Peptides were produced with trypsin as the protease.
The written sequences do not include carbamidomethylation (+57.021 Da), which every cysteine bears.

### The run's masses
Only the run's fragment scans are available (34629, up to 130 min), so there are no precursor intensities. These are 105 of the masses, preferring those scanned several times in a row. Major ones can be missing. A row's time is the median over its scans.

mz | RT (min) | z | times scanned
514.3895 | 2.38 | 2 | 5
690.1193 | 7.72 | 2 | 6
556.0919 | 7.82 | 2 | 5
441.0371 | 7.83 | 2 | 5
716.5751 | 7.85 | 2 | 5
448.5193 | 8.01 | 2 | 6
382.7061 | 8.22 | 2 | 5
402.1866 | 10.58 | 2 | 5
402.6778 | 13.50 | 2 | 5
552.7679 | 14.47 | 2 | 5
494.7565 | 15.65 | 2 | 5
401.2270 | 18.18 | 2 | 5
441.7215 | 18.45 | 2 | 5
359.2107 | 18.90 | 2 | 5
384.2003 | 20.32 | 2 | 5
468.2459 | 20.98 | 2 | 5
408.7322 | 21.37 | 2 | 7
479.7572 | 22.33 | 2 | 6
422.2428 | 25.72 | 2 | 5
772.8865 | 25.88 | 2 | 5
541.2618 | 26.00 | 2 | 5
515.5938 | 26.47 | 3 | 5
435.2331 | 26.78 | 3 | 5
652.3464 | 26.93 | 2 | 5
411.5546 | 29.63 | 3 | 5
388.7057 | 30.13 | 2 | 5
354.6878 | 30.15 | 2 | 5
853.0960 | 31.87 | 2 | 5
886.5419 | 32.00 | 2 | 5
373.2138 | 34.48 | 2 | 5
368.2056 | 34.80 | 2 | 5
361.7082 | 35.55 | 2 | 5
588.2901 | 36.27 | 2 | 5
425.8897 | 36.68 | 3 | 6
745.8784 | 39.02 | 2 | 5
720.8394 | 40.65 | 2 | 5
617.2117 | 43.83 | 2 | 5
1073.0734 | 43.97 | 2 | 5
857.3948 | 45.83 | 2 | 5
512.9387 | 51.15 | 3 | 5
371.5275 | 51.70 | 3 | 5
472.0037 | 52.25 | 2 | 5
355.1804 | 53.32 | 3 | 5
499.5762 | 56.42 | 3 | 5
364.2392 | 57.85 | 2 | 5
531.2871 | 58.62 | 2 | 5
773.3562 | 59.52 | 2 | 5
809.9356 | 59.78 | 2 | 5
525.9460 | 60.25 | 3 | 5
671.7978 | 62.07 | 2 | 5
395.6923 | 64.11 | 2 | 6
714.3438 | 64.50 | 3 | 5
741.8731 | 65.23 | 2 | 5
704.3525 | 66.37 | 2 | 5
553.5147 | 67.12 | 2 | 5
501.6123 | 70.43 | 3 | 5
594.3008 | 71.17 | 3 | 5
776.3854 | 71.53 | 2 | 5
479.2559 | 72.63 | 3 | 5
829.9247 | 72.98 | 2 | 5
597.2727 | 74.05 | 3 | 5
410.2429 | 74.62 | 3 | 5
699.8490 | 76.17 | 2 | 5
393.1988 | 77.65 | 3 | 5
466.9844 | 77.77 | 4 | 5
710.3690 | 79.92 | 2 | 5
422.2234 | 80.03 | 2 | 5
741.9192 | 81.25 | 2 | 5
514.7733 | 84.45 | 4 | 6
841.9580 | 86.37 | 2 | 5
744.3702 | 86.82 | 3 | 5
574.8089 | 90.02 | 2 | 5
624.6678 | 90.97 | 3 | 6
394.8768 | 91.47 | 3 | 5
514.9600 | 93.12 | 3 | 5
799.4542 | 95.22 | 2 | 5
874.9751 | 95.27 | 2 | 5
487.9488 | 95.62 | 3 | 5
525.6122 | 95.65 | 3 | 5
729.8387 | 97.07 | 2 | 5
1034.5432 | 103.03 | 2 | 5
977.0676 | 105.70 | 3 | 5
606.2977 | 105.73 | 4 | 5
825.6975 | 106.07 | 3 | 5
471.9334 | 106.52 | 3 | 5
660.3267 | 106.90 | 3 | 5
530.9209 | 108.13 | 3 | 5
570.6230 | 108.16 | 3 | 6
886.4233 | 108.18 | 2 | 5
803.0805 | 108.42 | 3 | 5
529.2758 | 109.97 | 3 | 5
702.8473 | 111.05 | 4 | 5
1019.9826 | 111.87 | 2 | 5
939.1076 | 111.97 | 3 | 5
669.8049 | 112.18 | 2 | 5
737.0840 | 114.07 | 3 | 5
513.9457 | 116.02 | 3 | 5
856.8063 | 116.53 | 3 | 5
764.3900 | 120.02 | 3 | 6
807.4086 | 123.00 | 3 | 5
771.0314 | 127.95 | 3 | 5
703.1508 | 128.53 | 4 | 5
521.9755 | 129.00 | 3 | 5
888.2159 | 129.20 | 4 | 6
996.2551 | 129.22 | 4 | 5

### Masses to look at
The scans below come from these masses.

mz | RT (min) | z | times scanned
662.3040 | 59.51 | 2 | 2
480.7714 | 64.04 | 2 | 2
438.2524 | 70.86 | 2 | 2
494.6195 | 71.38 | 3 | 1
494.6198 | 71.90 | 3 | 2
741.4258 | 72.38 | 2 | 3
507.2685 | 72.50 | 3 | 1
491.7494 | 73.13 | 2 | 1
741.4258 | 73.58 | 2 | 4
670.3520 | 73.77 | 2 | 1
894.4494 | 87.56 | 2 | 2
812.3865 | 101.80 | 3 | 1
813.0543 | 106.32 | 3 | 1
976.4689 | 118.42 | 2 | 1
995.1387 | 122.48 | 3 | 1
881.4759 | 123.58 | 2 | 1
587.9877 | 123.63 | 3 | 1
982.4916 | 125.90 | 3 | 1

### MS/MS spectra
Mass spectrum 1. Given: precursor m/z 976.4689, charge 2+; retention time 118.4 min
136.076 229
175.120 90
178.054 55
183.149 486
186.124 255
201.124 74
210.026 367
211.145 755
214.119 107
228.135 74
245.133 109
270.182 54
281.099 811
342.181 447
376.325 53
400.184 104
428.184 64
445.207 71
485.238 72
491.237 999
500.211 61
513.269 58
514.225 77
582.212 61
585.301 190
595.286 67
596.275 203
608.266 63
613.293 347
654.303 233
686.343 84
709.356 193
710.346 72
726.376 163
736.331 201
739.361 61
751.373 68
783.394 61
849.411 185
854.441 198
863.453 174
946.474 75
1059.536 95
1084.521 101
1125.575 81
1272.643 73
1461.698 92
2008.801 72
Match: NVQDGVIGATSQQYPLMM (0.99)
Peak annotations: 491.237 -> y4; 281.099 -> y2; 211.145 -> internal PL; 183.149 -> internal PL-28; 342.181 -> b3; 613.293 -> b6; 186.124 -> a2; 654.303 -> y5; 136.076 -> imm. Y; 596.275 -> b6-17; 854.441 -> b9; 709.356 -> b7-17; 585.301 -> a6; 726.376 -> b7; 245.133 -> internal LM; 214.119 -> b2; 400.184 -> internal VQDG; 1461.698 -> b14; 514.225 -> b5; 228.135 -> internal VQ; 445.207 -> internal TSQQ; 595.286 -> b6-18; 783.394 -> b8; 270.182 -> internal GVI

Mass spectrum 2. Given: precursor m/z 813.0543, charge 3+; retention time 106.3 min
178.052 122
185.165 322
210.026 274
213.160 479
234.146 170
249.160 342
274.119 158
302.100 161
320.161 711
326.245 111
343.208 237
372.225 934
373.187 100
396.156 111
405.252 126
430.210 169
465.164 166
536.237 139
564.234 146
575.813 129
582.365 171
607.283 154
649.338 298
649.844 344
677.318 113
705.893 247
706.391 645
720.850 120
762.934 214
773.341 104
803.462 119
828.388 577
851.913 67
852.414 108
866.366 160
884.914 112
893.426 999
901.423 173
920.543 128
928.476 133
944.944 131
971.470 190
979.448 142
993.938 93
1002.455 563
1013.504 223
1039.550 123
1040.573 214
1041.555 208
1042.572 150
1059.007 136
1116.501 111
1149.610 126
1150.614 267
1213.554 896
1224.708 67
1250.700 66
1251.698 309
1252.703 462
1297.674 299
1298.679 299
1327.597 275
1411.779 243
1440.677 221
Match: VGYIN(deam)GEYVLNPHIDEMQESK picked at isotope +1 (0.90)
Peak annotations: 1213.554 -> y10; 320.161 -> b3; 1002.455 -> y17^2; 1327.597 -> y11; 1440.677 -> y12; 234.146 -> y2; 465.164 -> internal N(deam)GEY; 302.100 -> internal N(deam)GE; 866.366 -> y7; 607.283 -> y10^2; 979.448 -> y8; 1059.007 -> y18^2; 944.944 -> y16^2; 720.850 -> y12^2; 1116.501 -> y9; 852.414 -> y14^2 iso1; 993.938 -> y17-17^2; 851.913 -> y14^2

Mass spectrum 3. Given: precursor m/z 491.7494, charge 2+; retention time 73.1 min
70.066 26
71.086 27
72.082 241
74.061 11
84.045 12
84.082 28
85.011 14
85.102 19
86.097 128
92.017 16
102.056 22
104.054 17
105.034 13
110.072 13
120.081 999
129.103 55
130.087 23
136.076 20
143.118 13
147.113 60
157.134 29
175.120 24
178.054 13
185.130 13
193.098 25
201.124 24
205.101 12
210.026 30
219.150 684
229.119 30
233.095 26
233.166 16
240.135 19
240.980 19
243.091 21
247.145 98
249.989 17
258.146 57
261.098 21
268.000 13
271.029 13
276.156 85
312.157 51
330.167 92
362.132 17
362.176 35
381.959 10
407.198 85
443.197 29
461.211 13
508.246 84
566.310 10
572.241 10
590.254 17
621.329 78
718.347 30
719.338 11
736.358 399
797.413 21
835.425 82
Match: FVDLTMEK (0.99)
Peak annotations: 120.081 -> imm. F; 219.150 -> a2; 736.358 -> y6; 72.082 -> imm. V; 86.097 -> imm. L/I; 247.145 -> b2; 330.167 -> internal DLT; 276.156 -> y2; 407.198 -> y3; 508.246 -> y4; 835.425 -> y7; 621.329 -> y5; 147.113 -> y1; 258.146 -> y2-18; 129.103 -> y1-18; 312.157 -> internal DLT-18; 362.176 -> b3; 718.347 -> y6-18; 229.119 -> internal DL; 84.082 -> imm. K-17; 233.095 -> internal TM; 201.124 -> internal DL-28; 130.087 -> y1-17; 102.056 -> imm. E; 104.054 -> imm. M; 461.211 -> internal DLTM; 84.045 -> imm. E-18; 205.101 -> internal TM-28; 719.338 -> y6-17; 74.061 -> imm. T

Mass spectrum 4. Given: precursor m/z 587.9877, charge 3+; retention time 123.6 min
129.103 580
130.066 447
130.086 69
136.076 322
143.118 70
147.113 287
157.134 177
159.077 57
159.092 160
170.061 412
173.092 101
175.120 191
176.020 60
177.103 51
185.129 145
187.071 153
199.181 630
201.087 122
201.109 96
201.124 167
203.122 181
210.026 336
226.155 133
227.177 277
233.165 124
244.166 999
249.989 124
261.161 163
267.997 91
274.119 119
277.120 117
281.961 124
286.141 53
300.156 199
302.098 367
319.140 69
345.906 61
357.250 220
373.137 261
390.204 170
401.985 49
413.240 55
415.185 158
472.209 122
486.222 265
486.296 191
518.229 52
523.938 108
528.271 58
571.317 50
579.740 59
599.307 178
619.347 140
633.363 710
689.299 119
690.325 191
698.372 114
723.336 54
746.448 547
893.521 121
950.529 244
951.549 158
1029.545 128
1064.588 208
Match: ILADDAVNGFLFELPK (0.99)
Peak annotations: 244.166 -> y2; 633.363 -> y5; 199.181 -> a2; 129.103 -> y1-18; 746.448 -> y6; 302.098 -> internal ADD; 147.113 -> y1; 227.177 -> b2; 373.137 -> internal ADDA; 950.529 -> y8; 357.250 -> y3; 1064.588 -> y9; 300.156 -> internal LAD; 486.296 -> y4; 599.307 -> b6; 390.204 -> internal LFE; 415.185 -> internal LADD; 226.155 -> y2-18; 893.521 -> y7; 698.372 -> b7; 130.086 -> y1-17; 319.140 -> internal NGF; 528.271 -> b5; 413.240 -> b4; 286.141 -> internal DAV

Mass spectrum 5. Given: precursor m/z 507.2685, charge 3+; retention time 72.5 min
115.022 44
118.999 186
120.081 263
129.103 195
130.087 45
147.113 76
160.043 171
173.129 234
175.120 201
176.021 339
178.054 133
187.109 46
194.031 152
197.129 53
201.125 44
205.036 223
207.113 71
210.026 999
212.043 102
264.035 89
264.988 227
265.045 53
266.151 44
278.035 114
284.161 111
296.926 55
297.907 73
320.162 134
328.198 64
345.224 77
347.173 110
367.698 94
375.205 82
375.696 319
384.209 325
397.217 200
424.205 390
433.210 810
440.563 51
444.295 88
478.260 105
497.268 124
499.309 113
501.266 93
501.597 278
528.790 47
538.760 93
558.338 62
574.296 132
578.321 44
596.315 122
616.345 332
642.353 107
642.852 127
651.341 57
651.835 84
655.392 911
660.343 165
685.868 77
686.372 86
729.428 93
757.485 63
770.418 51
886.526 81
Match: unidentified

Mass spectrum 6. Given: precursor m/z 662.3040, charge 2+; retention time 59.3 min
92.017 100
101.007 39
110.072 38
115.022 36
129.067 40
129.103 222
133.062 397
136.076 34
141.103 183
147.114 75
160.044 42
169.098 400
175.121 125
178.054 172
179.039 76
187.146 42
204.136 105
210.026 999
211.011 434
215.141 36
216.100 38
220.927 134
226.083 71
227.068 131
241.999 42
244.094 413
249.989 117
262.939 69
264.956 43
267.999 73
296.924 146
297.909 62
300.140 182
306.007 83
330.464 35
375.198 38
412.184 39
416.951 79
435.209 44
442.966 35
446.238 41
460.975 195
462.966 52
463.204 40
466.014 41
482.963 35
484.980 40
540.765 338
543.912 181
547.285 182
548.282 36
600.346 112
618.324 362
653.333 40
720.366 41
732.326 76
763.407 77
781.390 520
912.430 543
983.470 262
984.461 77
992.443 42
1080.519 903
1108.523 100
Match: DQPAMYATAAER (0.99)
Peak annotations: 1080.519 -> y10; 912.430 -> y8; 781.390 -> y7; 244.094 -> b2; 169.098 -> internal PA; 618.324 -> y6; 540.765 -> y10^2; 983.470 -> y9; 141.103 -> internal PA-28; 547.285 -> y5; 300.140 -> internal PAM; 227.068 -> b2-17; 175.121 -> y1; 226.083 -> b2-18; 446.238 -> y4; 463.204 -> internal PAMY; 412.184 -> b4; 375.198 -> y3; 216.100 -> a2; 136.076 -> imm. Y

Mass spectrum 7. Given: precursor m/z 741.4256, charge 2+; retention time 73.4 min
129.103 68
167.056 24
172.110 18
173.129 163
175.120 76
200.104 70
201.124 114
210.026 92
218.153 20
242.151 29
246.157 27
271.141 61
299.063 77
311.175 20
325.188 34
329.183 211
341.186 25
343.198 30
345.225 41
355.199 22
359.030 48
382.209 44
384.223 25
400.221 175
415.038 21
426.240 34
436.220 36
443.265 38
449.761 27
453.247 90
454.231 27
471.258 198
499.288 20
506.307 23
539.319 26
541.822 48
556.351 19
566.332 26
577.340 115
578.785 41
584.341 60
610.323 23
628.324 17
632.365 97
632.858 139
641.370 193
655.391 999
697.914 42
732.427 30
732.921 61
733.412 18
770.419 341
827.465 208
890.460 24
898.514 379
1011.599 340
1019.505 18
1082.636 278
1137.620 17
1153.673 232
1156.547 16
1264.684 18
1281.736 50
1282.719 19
Match: SLQAALKDPNVVAR (0.99)
Peak annotations: 655.391 -> y6; 898.514 -> y8; 770.419 -> y7; 1011.599 -> y9; 1082.636 -> y10; 1153.673 -> y11; 329.183 -> b3; 827.465 -> b8; 471.258 -> b5; 641.370 -> y12^2; 400.221 -> b4; 173.129 -> a2; 632.858 -> y12-17^2; 577.340 -> y11^2; 201.124 -> b2; 632.365 -> y12-18^2; 453.247 -> b5-18; 175.120 -> y1; 200.104 -> internal QA; 732.921 -> p-17^2; 271.141 -> internal QAA; 584.341 -> b6; 1281.736 -> y12; 541.822 -> y10^2; 382.209 -> b4-18; 697.914 -> y13^2; 345.225 -> y3; 443.265 -> a5; 732.427 -> p-18^2; 242.151 -> internal LQ; 246.157 -> y2; 449.761 -> y8^2; 454.231 -> b5-17; 566.332 -> b6-18; 341.186 -> internal KDP; 384.223 -> internal LQAA; 506.307 -> y9^2; 311.175 -> b3-18; 556.351 -> a6; 172.110 -> internal QA-28; 1137.620 -> b11

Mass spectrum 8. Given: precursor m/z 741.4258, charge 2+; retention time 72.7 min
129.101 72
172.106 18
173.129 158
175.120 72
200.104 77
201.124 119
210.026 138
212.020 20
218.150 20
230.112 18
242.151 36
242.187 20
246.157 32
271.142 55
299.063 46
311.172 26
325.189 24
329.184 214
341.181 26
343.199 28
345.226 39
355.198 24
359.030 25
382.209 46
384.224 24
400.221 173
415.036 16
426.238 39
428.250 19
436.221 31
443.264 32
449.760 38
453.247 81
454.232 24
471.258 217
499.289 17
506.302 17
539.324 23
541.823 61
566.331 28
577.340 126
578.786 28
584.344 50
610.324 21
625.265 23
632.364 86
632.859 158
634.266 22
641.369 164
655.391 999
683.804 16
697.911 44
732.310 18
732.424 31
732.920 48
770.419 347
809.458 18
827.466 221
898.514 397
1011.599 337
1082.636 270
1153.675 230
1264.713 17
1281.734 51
Same precursor as scan 7. Recurring here: that scan's y9^2, y10, y10^2, y11, y11^2, y12, y12^2 and y13^2.
Match: SLQAALKDPNVVAR (0.99)
Peak annotations: 655.391 -> y6; 898.514 -> y8; 770.419 -> y7; 1011.599 -> y9; 1082.636 -> y10; 1153.675 -> y11; 827.466 -> b8; 471.258 -> b5; 329.184 -> b3; 400.221 -> b4; 641.369 -> y12^2; 632.859 -> y12-17^2; 173.129 -> a2; 577.340 -> y11^2; 201.124 -> b2; 632.364 -> y12-18^2; 453.247 -> b5-18; 200.104 -> internal QA; 175.120 -> y1; 541.823 -> y10^2; 271.142 -> internal QAA; 1281.734 -> y12; 584.344 -> b6; 732.920 -> p-17^2; 382.209 -> b4-18; 697.911 -> y13^2; 345.226 -> y3; 449.760 -> y8^2; 242.151 -> internal LQ; 443.264 -> a5; 246.157 -> y2; 732.424 -> p-18^2; 566.331 -> b6-18; 341.181 -> internal KDP; 311.172 -> b3-18; 384.224 -> internal LQAA; 454.232 -> b5-17; 242.187 -> internal LK; 428.250 -> internal ALKD; 809.458 -> b8-18; 1264.713 -> y12-17; 506.302 -> y9^2

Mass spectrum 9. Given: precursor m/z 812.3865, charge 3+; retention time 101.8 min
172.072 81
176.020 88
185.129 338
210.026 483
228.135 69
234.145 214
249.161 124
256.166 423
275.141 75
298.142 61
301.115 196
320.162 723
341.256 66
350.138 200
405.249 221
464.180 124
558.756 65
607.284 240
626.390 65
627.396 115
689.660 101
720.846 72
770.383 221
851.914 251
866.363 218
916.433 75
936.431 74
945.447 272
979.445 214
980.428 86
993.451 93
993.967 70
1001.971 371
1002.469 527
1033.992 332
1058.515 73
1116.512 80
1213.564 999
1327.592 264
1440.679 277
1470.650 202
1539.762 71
Match: VGYINGEYVLNPHIDEMQESK (0.99)
Peak annotations: 1213.564 -> y10; 320.162 -> b3; 1002.469 -> y17^2 iso1; 1001.971 -> y17^2; 1440.679 -> y12; 1327.592 -> y11; 851.914 -> y14^2; 607.284 -> y10^2; 770.383 -> y13^2; 866.363 -> y7; 979.445 -> y8; 234.145 -> y2; 350.138 -> internal GEY; 301.115 -> internal NGE; 464.180 -> internal NGEY; 993.451 -> y17-17^2; 172.072 -> internal NG; 1116.512 -> y9; 916.433 -> y15^2; 936.431 -> y16-17^2; 1058.515 -> y18^2; 720.846 -> y12^2; 1539.762 -> y13; 228.135 -> internal IN; 558.756 -> y9^2

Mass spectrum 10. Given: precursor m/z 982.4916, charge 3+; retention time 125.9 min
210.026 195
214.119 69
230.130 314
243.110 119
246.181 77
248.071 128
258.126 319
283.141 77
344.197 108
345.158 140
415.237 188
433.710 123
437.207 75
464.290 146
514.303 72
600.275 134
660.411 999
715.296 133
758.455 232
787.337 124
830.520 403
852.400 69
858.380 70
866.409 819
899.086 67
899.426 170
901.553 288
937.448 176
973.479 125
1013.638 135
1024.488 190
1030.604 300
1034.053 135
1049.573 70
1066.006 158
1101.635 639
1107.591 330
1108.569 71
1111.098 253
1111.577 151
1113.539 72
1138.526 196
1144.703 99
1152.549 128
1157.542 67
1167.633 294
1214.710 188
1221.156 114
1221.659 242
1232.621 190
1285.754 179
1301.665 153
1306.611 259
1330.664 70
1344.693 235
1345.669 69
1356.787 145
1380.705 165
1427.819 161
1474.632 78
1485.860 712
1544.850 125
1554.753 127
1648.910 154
Match: WASCNIFSTQDHAAAAIAEAGIPVFAVK (0.99)
Peak annotations: 660.411 -> y6; 1101.635 -> y11; 830.520 -> y8; 1107.591 -> y22^2; 258.126 -> b2; 230.130 -> a2; 1030.604 -> y10; 901.553 -> y9; 1306.611 -> b25-17^2; 1221.659 -> y24^2 iso1; 1344.693 -> y26^2; 1232.621 -> b24-18^2; 415.237 -> internal PVFA; 1214.710 -> y12; 1285.754 -> y13; 1427.819 -> y15; 464.290 -> y4; 1356.787 -> y14; 345.158 -> b3; 1034.053 -> y21^2; 715.296 -> b6-17; 248.071 -> internal SC; 1221.156 -> y24^2; 344.197 -> internal PVF; 246.181 -> y2; 514.303 -> internal PVFAV; 214.119 -> internal AAA

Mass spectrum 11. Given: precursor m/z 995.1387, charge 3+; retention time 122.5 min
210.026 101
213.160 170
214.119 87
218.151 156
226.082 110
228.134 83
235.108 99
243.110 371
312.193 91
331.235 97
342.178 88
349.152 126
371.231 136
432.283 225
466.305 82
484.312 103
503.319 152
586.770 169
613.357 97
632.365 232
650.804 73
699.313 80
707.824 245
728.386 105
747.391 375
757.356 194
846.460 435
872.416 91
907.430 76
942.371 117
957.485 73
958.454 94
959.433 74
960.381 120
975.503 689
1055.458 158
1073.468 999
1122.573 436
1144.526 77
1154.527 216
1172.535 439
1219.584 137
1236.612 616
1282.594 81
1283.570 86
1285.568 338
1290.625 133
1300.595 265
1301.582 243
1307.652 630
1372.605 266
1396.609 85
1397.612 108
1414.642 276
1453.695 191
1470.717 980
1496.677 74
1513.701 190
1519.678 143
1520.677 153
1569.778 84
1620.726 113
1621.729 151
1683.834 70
Match: LVGTLEDDDDVQNVYANFEVDEATLAK (0.99)
Peak annotations: 1073.468 -> b10; 1470.717 -> y13; 975.503 -> y9; 1307.652 -> y12; 1236.612 -> y11; 1172.535 -> b11; 1122.573 -> y10; 846.460 -> y8; 747.391 -> y7; 243.110 -> internal QN; 1414.642 -> b13; 1300.595 -> b12; 632.365 -> y6; 432.283 -> y4; 1154.527 -> b11-18; 1453.695 -> y13-17; 1513.701 -> b14; 213.160 -> b2; 1055.458 -> b10-18; 218.151 -> y2; 503.319 -> y5; 1219.584 -> y11-17; 371.231 -> b4; 1290.625 -> y12-17; 349.152 -> internal YAN; 1397.612 -> b13-17; 728.386 -> b7; 484.312 -> b5; 235.108 -> internal YA; 331.235 -> y3; 613.357 -> b6; 342.178 -> internal VQN; 214.119 -> internal NV; 1283.570 -> b12-17; 1569.778 -> y14; 228.134 -> internal VQ; 466.305 -> b5-18; 1282.594 -> b12-18; 1496.677 -> b14-17; 957.485 -> y9-18; 1683.834 -> y15

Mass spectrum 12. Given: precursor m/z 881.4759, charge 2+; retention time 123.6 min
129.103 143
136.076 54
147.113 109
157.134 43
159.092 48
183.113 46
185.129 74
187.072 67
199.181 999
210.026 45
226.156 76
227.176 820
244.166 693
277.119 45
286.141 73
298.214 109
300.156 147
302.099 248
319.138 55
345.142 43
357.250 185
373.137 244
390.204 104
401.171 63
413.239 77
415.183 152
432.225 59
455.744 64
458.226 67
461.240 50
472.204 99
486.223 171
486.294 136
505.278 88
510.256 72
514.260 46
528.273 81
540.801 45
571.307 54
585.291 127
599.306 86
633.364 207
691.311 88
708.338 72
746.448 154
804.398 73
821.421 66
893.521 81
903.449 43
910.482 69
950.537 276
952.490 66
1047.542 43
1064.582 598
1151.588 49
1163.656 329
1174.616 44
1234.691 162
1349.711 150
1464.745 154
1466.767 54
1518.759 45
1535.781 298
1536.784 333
Same neutral mass as scan 4, at another charge and at about the same time. Shared peaks include that scan's y2, y3, y4, y5, y6, y7, y8 and y9.
Match: ILADDAVNGFLFELPK (0.99)
Peak annotations: 199.181 -> a2; 227.176 -> b2; 244.166 -> y2; 1064.582 -> y9; 1536.784 -> y14 iso1; 1163.656 -> y10; 1535.781 -> y14; 950.537 -> y8; 302.099 -> internal ADD; 373.137 -> internal ADDA; 633.364 -> y5; 357.250 -> y3; 1234.691 -> y11; 1464.745 -> y13; 746.448 -> y6; 415.183 -> internal LADD; 1349.711 -> y12; 300.156 -> internal LAD; 129.103 -> y1-18; 486.294 -> y4; 147.113 -> y1; 298.214 -> b3; 390.204 -> internal LFE; 599.306 -> b6; 893.521 -> y7; 528.273 -> b5; 413.239 -> b4; 226.156 -> y2-18; 185.129 -> internal LA; 286.141 -> internal DAV; 510.256 -> b5-18; 187.072 -> internal AD; 401.171 -> internal DDAV; 432.225 -> internal NGFL; 277.119 -> internal FE; 157.134 -> internal LA-28

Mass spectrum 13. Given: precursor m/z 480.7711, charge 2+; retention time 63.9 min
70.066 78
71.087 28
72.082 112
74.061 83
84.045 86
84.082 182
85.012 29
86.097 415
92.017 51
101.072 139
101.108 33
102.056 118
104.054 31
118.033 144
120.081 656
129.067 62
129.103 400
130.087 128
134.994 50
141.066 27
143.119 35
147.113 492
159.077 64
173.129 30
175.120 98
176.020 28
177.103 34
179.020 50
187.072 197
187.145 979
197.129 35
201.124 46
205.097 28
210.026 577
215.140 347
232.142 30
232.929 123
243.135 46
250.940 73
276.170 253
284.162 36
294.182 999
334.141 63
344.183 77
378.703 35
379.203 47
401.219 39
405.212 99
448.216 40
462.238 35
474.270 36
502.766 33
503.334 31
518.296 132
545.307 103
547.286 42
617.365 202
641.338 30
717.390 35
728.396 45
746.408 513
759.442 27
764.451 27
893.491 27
Match: TLEVLETR (0.99)
Peak annotations: 187.145 -> a2; 746.408 -> y6; 86.097 -> imm. L/I; 215.140 -> b2; 276.170 -> y2; 617.365 -> y5; 518.296 -> y4; 102.056 -> imm. E; 72.082 -> imm. V; 405.212 -> y3; 175.120 -> y1; 84.045 -> imm. E-18; 74.061 -> a1; 344.183 -> b3; 728.396 -> y6-18; 197.129 -> b2-18

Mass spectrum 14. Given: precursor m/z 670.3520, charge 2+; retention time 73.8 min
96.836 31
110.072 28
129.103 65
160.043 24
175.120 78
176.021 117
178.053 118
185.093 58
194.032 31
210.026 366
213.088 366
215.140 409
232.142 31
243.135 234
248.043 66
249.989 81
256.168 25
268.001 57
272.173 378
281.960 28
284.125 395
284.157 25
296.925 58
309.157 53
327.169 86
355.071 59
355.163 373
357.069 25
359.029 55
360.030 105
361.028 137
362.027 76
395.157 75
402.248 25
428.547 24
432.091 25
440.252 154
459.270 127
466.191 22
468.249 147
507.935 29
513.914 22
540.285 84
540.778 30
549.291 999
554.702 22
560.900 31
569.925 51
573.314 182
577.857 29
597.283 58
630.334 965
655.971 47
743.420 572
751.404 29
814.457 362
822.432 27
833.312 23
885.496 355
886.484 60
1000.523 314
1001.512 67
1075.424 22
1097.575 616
Match: LEPDAALGNGGLGR (0.99)
Peak annotations: 549.291 -> y12^2; 630.334 -> y7; 1097.575 -> y12; 743.420 -> y8; 215.140 -> a2; 284.125 -> internal PDA; 355.163 -> internal PDAA; 213.088 -> internal PD; 814.457 -> y9; 885.496 -> y10; 1000.523 -> y11; 243.135 -> b2; 573.314 -> y6; 468.249 -> internal PDAAL; 459.270 -> y5; 540.285 -> y12-18^2; 175.120 -> y1; 185.093 -> internal PD-28; 232.142 -> y2; 540.778 -> y12-17^2; 256.168 -> internal AAL; 402.248 -> y4

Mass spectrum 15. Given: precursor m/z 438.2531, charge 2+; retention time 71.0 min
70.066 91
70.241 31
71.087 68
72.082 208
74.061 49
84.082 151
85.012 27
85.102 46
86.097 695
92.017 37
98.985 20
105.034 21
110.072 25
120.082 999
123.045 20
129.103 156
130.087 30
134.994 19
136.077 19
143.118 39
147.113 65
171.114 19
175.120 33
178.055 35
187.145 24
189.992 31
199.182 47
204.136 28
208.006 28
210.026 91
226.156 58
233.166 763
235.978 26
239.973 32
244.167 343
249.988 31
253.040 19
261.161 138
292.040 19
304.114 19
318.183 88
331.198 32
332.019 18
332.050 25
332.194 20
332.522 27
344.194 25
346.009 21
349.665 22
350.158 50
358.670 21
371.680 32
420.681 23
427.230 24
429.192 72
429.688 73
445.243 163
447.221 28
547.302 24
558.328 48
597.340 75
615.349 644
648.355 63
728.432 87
Match: FLGLGGSPK (0.98)
Peak annotations: 120.082 -> imm. F; 233.166 -> a2; 86.097 -> imm. L/I; 615.349 -> y7; 244.167 -> y2; 445.243 -> y5; 129.103 -> y1-18; 84.082 -> imm. K-17; 261.161 -> b2; 70.066 -> imm. P; 318.183 -> b3; 728.432 -> y8; 597.340 -> y7-18; 147.113 -> y1; 226.156 -> y2-18; 558.328 -> y6; 143.118 -> internal LG-28; 331.198 -> y3; 130.087 -> y1-17; 427.230 -> y5-18; 171.114 -> internal LG

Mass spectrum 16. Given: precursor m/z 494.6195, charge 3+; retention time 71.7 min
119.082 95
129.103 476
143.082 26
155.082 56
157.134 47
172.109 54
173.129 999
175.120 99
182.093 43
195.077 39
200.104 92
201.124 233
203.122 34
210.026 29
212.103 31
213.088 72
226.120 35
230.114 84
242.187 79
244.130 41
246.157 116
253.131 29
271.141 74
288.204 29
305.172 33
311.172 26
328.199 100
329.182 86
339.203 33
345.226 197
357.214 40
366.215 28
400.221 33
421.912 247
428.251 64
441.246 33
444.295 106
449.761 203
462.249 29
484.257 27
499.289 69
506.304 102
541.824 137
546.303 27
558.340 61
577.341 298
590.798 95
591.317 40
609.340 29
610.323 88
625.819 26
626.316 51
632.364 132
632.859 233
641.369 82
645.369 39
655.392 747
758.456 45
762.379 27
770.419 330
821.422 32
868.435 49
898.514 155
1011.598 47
The same neutral mass as scan 7, in a different charge state, but 2 min earlier. Shared peaks include scan 7's y7, y8, y8^2, y9, y9^2, y10^2, y11^2 and y12^2.
Match: SLQAALKDPNVVAR (0.99)
Peak annotations: 173.129 -> a2; 655.392 -> y6; 770.419 -> y7; 577.341 -> y11^2; 201.124 -> b2; 632.859 -> y12-17^2; 449.761 -> y8^2; 345.226 -> y3; 898.514 -> y8; 541.824 -> y10^2; 632.364 -> y12-18^2; 246.157 -> y2; 444.295 -> y4; 506.304 -> y9^2; 328.199 -> y6^2; 175.120 -> y1; 200.104 -> internal QA; 329.182 -> b3; 641.369 -> y12^2; 242.187 -> internal LK; 271.141 -> internal QAA; 213.088 -> internal DP; 428.251 -> internal ALKD; 558.340 -> y5; 172.109 -> internal QA-28; 1011.598 -> y9; 244.130 -> internal KD; 357.214 -> internal LKD; 645.369 -> b13-18^2; 441.246 -> y8-17^2; 400.221 -> b4; 212.103 -> internal PN; 143.082 -> internal AA; 311.172 -> b3-18

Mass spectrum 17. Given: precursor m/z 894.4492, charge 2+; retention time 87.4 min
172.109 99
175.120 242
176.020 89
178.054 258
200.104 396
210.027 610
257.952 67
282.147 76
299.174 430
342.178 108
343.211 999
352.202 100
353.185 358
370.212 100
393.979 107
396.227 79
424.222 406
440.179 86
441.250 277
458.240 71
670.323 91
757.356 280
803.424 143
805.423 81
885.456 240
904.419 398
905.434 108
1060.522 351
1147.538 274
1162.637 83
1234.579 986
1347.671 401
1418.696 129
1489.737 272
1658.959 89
Match: QAVAAISSGVFSPDDPAR (0.99)
Peak annotations: 343.211 -> y3; 1234.579 -> y12; 299.174 -> b3; 424.222 -> b5-17; 1347.671 -> y13; 904.419 -> y8; 200.104 -> b2; 353.185 -> b4-17; 1060.522 -> y10; 757.356 -> y7; 441.250 -> b5; 1147.538 -> y11; 1489.737 -> y15; 175.120 -> y1; 885.456 -> p-18^2; 1418.696 -> y14; 370.212 -> b4; 352.202 -> b4-18; 172.109 -> a2; 670.323 -> y6; 282.147 -> b3-17; 458.240 -> y4

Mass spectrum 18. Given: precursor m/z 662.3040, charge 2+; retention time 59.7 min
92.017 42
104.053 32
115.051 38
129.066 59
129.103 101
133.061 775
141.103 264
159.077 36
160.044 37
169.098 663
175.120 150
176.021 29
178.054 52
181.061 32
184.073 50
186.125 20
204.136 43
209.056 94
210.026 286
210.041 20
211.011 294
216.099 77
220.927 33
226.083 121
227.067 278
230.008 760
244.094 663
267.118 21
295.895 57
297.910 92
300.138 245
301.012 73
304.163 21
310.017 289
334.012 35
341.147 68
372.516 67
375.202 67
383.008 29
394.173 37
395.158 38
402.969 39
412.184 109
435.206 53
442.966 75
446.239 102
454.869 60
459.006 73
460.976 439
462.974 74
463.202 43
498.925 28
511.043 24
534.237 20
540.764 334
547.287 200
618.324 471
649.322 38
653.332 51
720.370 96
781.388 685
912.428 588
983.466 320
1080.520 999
The same precursor as scan 6 and at about the same time. Shared peaks include scan 6's y4, y5, y6, y7, y8, y9, y10 and y10^2.
Match: DQPAMYATAAER (0.99)
Peak annotations: 1080.520 -> y10; 781.388 -> y7; 169.098 -> internal PA; 244.094 -> b2; 912.428 -> y8; 618.324 -> y6; 540.764 -> y10^2; 983.466 -> y9; 227.067 -> b2-17; 141.103 -> internal PA-28; 300.138 -> internal PAM; 547.287 -> y5; 175.120 -> y1; 226.083 -> b2-18; 412.184 -> b4; 446.239 -> y4; 216.099 -> a2; 341.147 -> b3; 375.202 -> y3; 463.202 -> internal PAMY; 395.158 -> b4-17; 394.173 -> b4-18; 104.053 -> imm. M; 304.163 -> y2; 534.237 -> internal PAMYA

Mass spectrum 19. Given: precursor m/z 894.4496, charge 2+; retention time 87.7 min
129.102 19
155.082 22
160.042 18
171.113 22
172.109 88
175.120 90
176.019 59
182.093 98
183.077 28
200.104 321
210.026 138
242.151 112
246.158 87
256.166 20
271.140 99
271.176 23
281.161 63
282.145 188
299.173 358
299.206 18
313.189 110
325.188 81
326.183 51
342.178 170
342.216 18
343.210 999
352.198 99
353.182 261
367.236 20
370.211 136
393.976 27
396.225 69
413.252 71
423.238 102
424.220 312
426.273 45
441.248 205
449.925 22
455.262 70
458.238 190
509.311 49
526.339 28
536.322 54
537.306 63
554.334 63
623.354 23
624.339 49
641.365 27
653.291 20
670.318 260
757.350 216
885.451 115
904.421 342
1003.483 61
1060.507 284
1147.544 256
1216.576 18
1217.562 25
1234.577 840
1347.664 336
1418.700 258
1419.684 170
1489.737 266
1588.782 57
Same precursor as scan 17 and at about the same time. Recurring here: that scan's y7, y8, y10, y11, y12, y13, y14 and y15.
Match: QAVAAISSGVFSPDDPAR (0.99)
Peak annotations: 343.210 -> y3; 1234.577 -> y12; 299.173 -> b3; 904.421 -> y8; 1347.664 -> y13; 200.104 -> b2; 424.220 -> b5-17; 1060.507 -> y10; 1489.737 -> y15; 353.182 -> b4-17; 670.318 -> y6; 1418.700 -> y14; 1147.544 -> y11; 757.350 -> y7; 441.248 -> b5; 458.238 -> y4; 282.145 -> b3-17; 370.211 -> b4; 885.451 -> p-18^2; 242.151 -> internal AVA; 313.189 -> internal AVAA; 423.238 -> b5-18; 352.198 -> b4-18; 182.093 -> b2-18; 175.120 -> y1; 172.109 -> a2; 246.158 -> y2; 413.252 -> a5; 554.334 -> b6; 537.306 -> b6-17; 281.161 -> b3-18; 1003.483 -> y9; 536.322 -> b6-18; 326.183 -> y3-17; 624.339 -> b7-17; 183.077 -> b2-17; 526.339 -> a6; 641.365 -> b7; 623.354 -> b7-18; 271.176 -> a3; 171.113 -> internal AV; 653.291 -> y6-17; 256.166 -> internal AAI; 1216.576 -> y12-18; 342.216 -> a4

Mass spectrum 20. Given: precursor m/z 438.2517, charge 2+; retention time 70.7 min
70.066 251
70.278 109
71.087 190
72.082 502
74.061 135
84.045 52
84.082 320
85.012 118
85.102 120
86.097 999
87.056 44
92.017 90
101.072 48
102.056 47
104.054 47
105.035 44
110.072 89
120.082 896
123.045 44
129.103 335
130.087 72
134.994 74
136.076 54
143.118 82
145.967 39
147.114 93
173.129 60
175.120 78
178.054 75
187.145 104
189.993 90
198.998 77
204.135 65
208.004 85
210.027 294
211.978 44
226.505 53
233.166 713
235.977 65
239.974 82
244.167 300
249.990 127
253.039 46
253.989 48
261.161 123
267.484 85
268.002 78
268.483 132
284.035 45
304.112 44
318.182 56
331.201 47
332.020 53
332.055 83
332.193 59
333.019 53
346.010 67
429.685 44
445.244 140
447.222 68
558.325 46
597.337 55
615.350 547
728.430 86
The same precursor as scan 15 and at about the same time. The peaks in common include that scan's b3, y1, y2, y3, y5, y6, y7 and y8.
Match: FLGLGGSPK (0.98)
Peak annotations: 86.097 -> imm. L/I; 120.082 -> imm. F; 233.166 -> a2; 615.350 -> y7; 129.103 -> y1-18; 84.082 -> imm. K-17; 244.167 -> y2; 70.066 -> imm. P; 445.244 -> y5; 261.161 -> b2; 147.114 -> y1; 728.430 -> y8; 130.087 -> y1-17; 318.182 -> b3; 597.337 -> y7-18; 331.201 -> y3; 558.325 -> y6

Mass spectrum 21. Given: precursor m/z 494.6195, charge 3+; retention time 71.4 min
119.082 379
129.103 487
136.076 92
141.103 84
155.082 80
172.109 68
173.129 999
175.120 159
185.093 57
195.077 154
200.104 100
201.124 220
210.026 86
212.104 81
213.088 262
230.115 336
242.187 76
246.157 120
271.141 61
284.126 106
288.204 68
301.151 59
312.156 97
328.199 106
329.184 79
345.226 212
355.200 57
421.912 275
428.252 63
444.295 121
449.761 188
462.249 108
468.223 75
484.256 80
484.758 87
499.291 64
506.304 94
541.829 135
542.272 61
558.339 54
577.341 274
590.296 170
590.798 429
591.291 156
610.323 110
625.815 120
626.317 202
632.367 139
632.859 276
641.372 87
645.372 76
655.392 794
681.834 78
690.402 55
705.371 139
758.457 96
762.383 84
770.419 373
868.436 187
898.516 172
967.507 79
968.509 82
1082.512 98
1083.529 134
The same precursor as scan 16 and at about the same time. Recurring here: that scan's y6, y6^2, y7, y8, y8^2, y9^2, y11^2 and y12^2.
Match: SLQAALKDPNVVAR (0.99)
Peak annotations: 173.129 -> a2; 655.392 -> y6; 770.419 -> y7; 632.859 -> y12-17^2; 577.341 -> y11^2; 213.088 -> internal DP; 201.124 -> b2; 345.226 -> y3; 449.761 -> y8^2; 898.516 -> y8; 175.120 -> y1; 632.367 -> y12-18^2; 444.295 -> y4; 246.157 -> y2; 328.199 -> y6^2; 200.104 -> internal QA; 312.156 -> b3-17; 506.304 -> y9^2; 641.372 -> y12^2; 212.104 -> internal PN; 329.184 -> b3; 645.372 -> b13-18^2; 242.187 -> internal LK; 172.109 -> internal QA-28; 428.252 -> internal ALKD; 271.141 -> internal QAA; 185.093 -> internal DP-28; 558.339 -> y5
Apparently also in the isolation window: TQAPDVYDKWTR (3+, m/z 493.91): 230.115 -> b2; 301.151 -> b3; 462.249 -> y3; 705.371 -> y5; 868.436 -> y6; 967.507 -> y7

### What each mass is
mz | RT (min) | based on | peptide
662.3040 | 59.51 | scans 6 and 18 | DQPAMYATAAER
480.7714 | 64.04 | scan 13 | TLEVLETR
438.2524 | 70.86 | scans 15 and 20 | FLGLGGSPK
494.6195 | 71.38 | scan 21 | SLQAALKDPNVVAR
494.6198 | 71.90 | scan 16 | SLQAALKDPNVVAR
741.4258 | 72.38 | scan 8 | SLQAALKDPNVVAR
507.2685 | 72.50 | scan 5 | unknown
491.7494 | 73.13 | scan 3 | FVDLTMEK
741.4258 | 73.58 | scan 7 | SLQAALKDPNVVAR
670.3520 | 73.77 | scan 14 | LEPDAALGNGGLGR
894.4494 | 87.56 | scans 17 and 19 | QAVAAISSGVFSPDDPAR
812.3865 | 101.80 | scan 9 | VGYINGEYVLNPHIDEMQESK
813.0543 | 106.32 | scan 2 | VGYIN(deam)GEYVLNPHIDEMQESK picked at isotope +1
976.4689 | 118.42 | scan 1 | NVQDGVIGATSQQYPLMM
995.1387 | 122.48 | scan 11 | LVGTLEDDDDVQNVYANFEVDEATLAK
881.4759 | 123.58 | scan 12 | ILADDAVNGFLFELPK
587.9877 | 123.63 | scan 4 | ILADDAVNGFLFELPK
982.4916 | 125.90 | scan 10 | WASCNIFSTQDHAAAAIAEAGIPVFAVK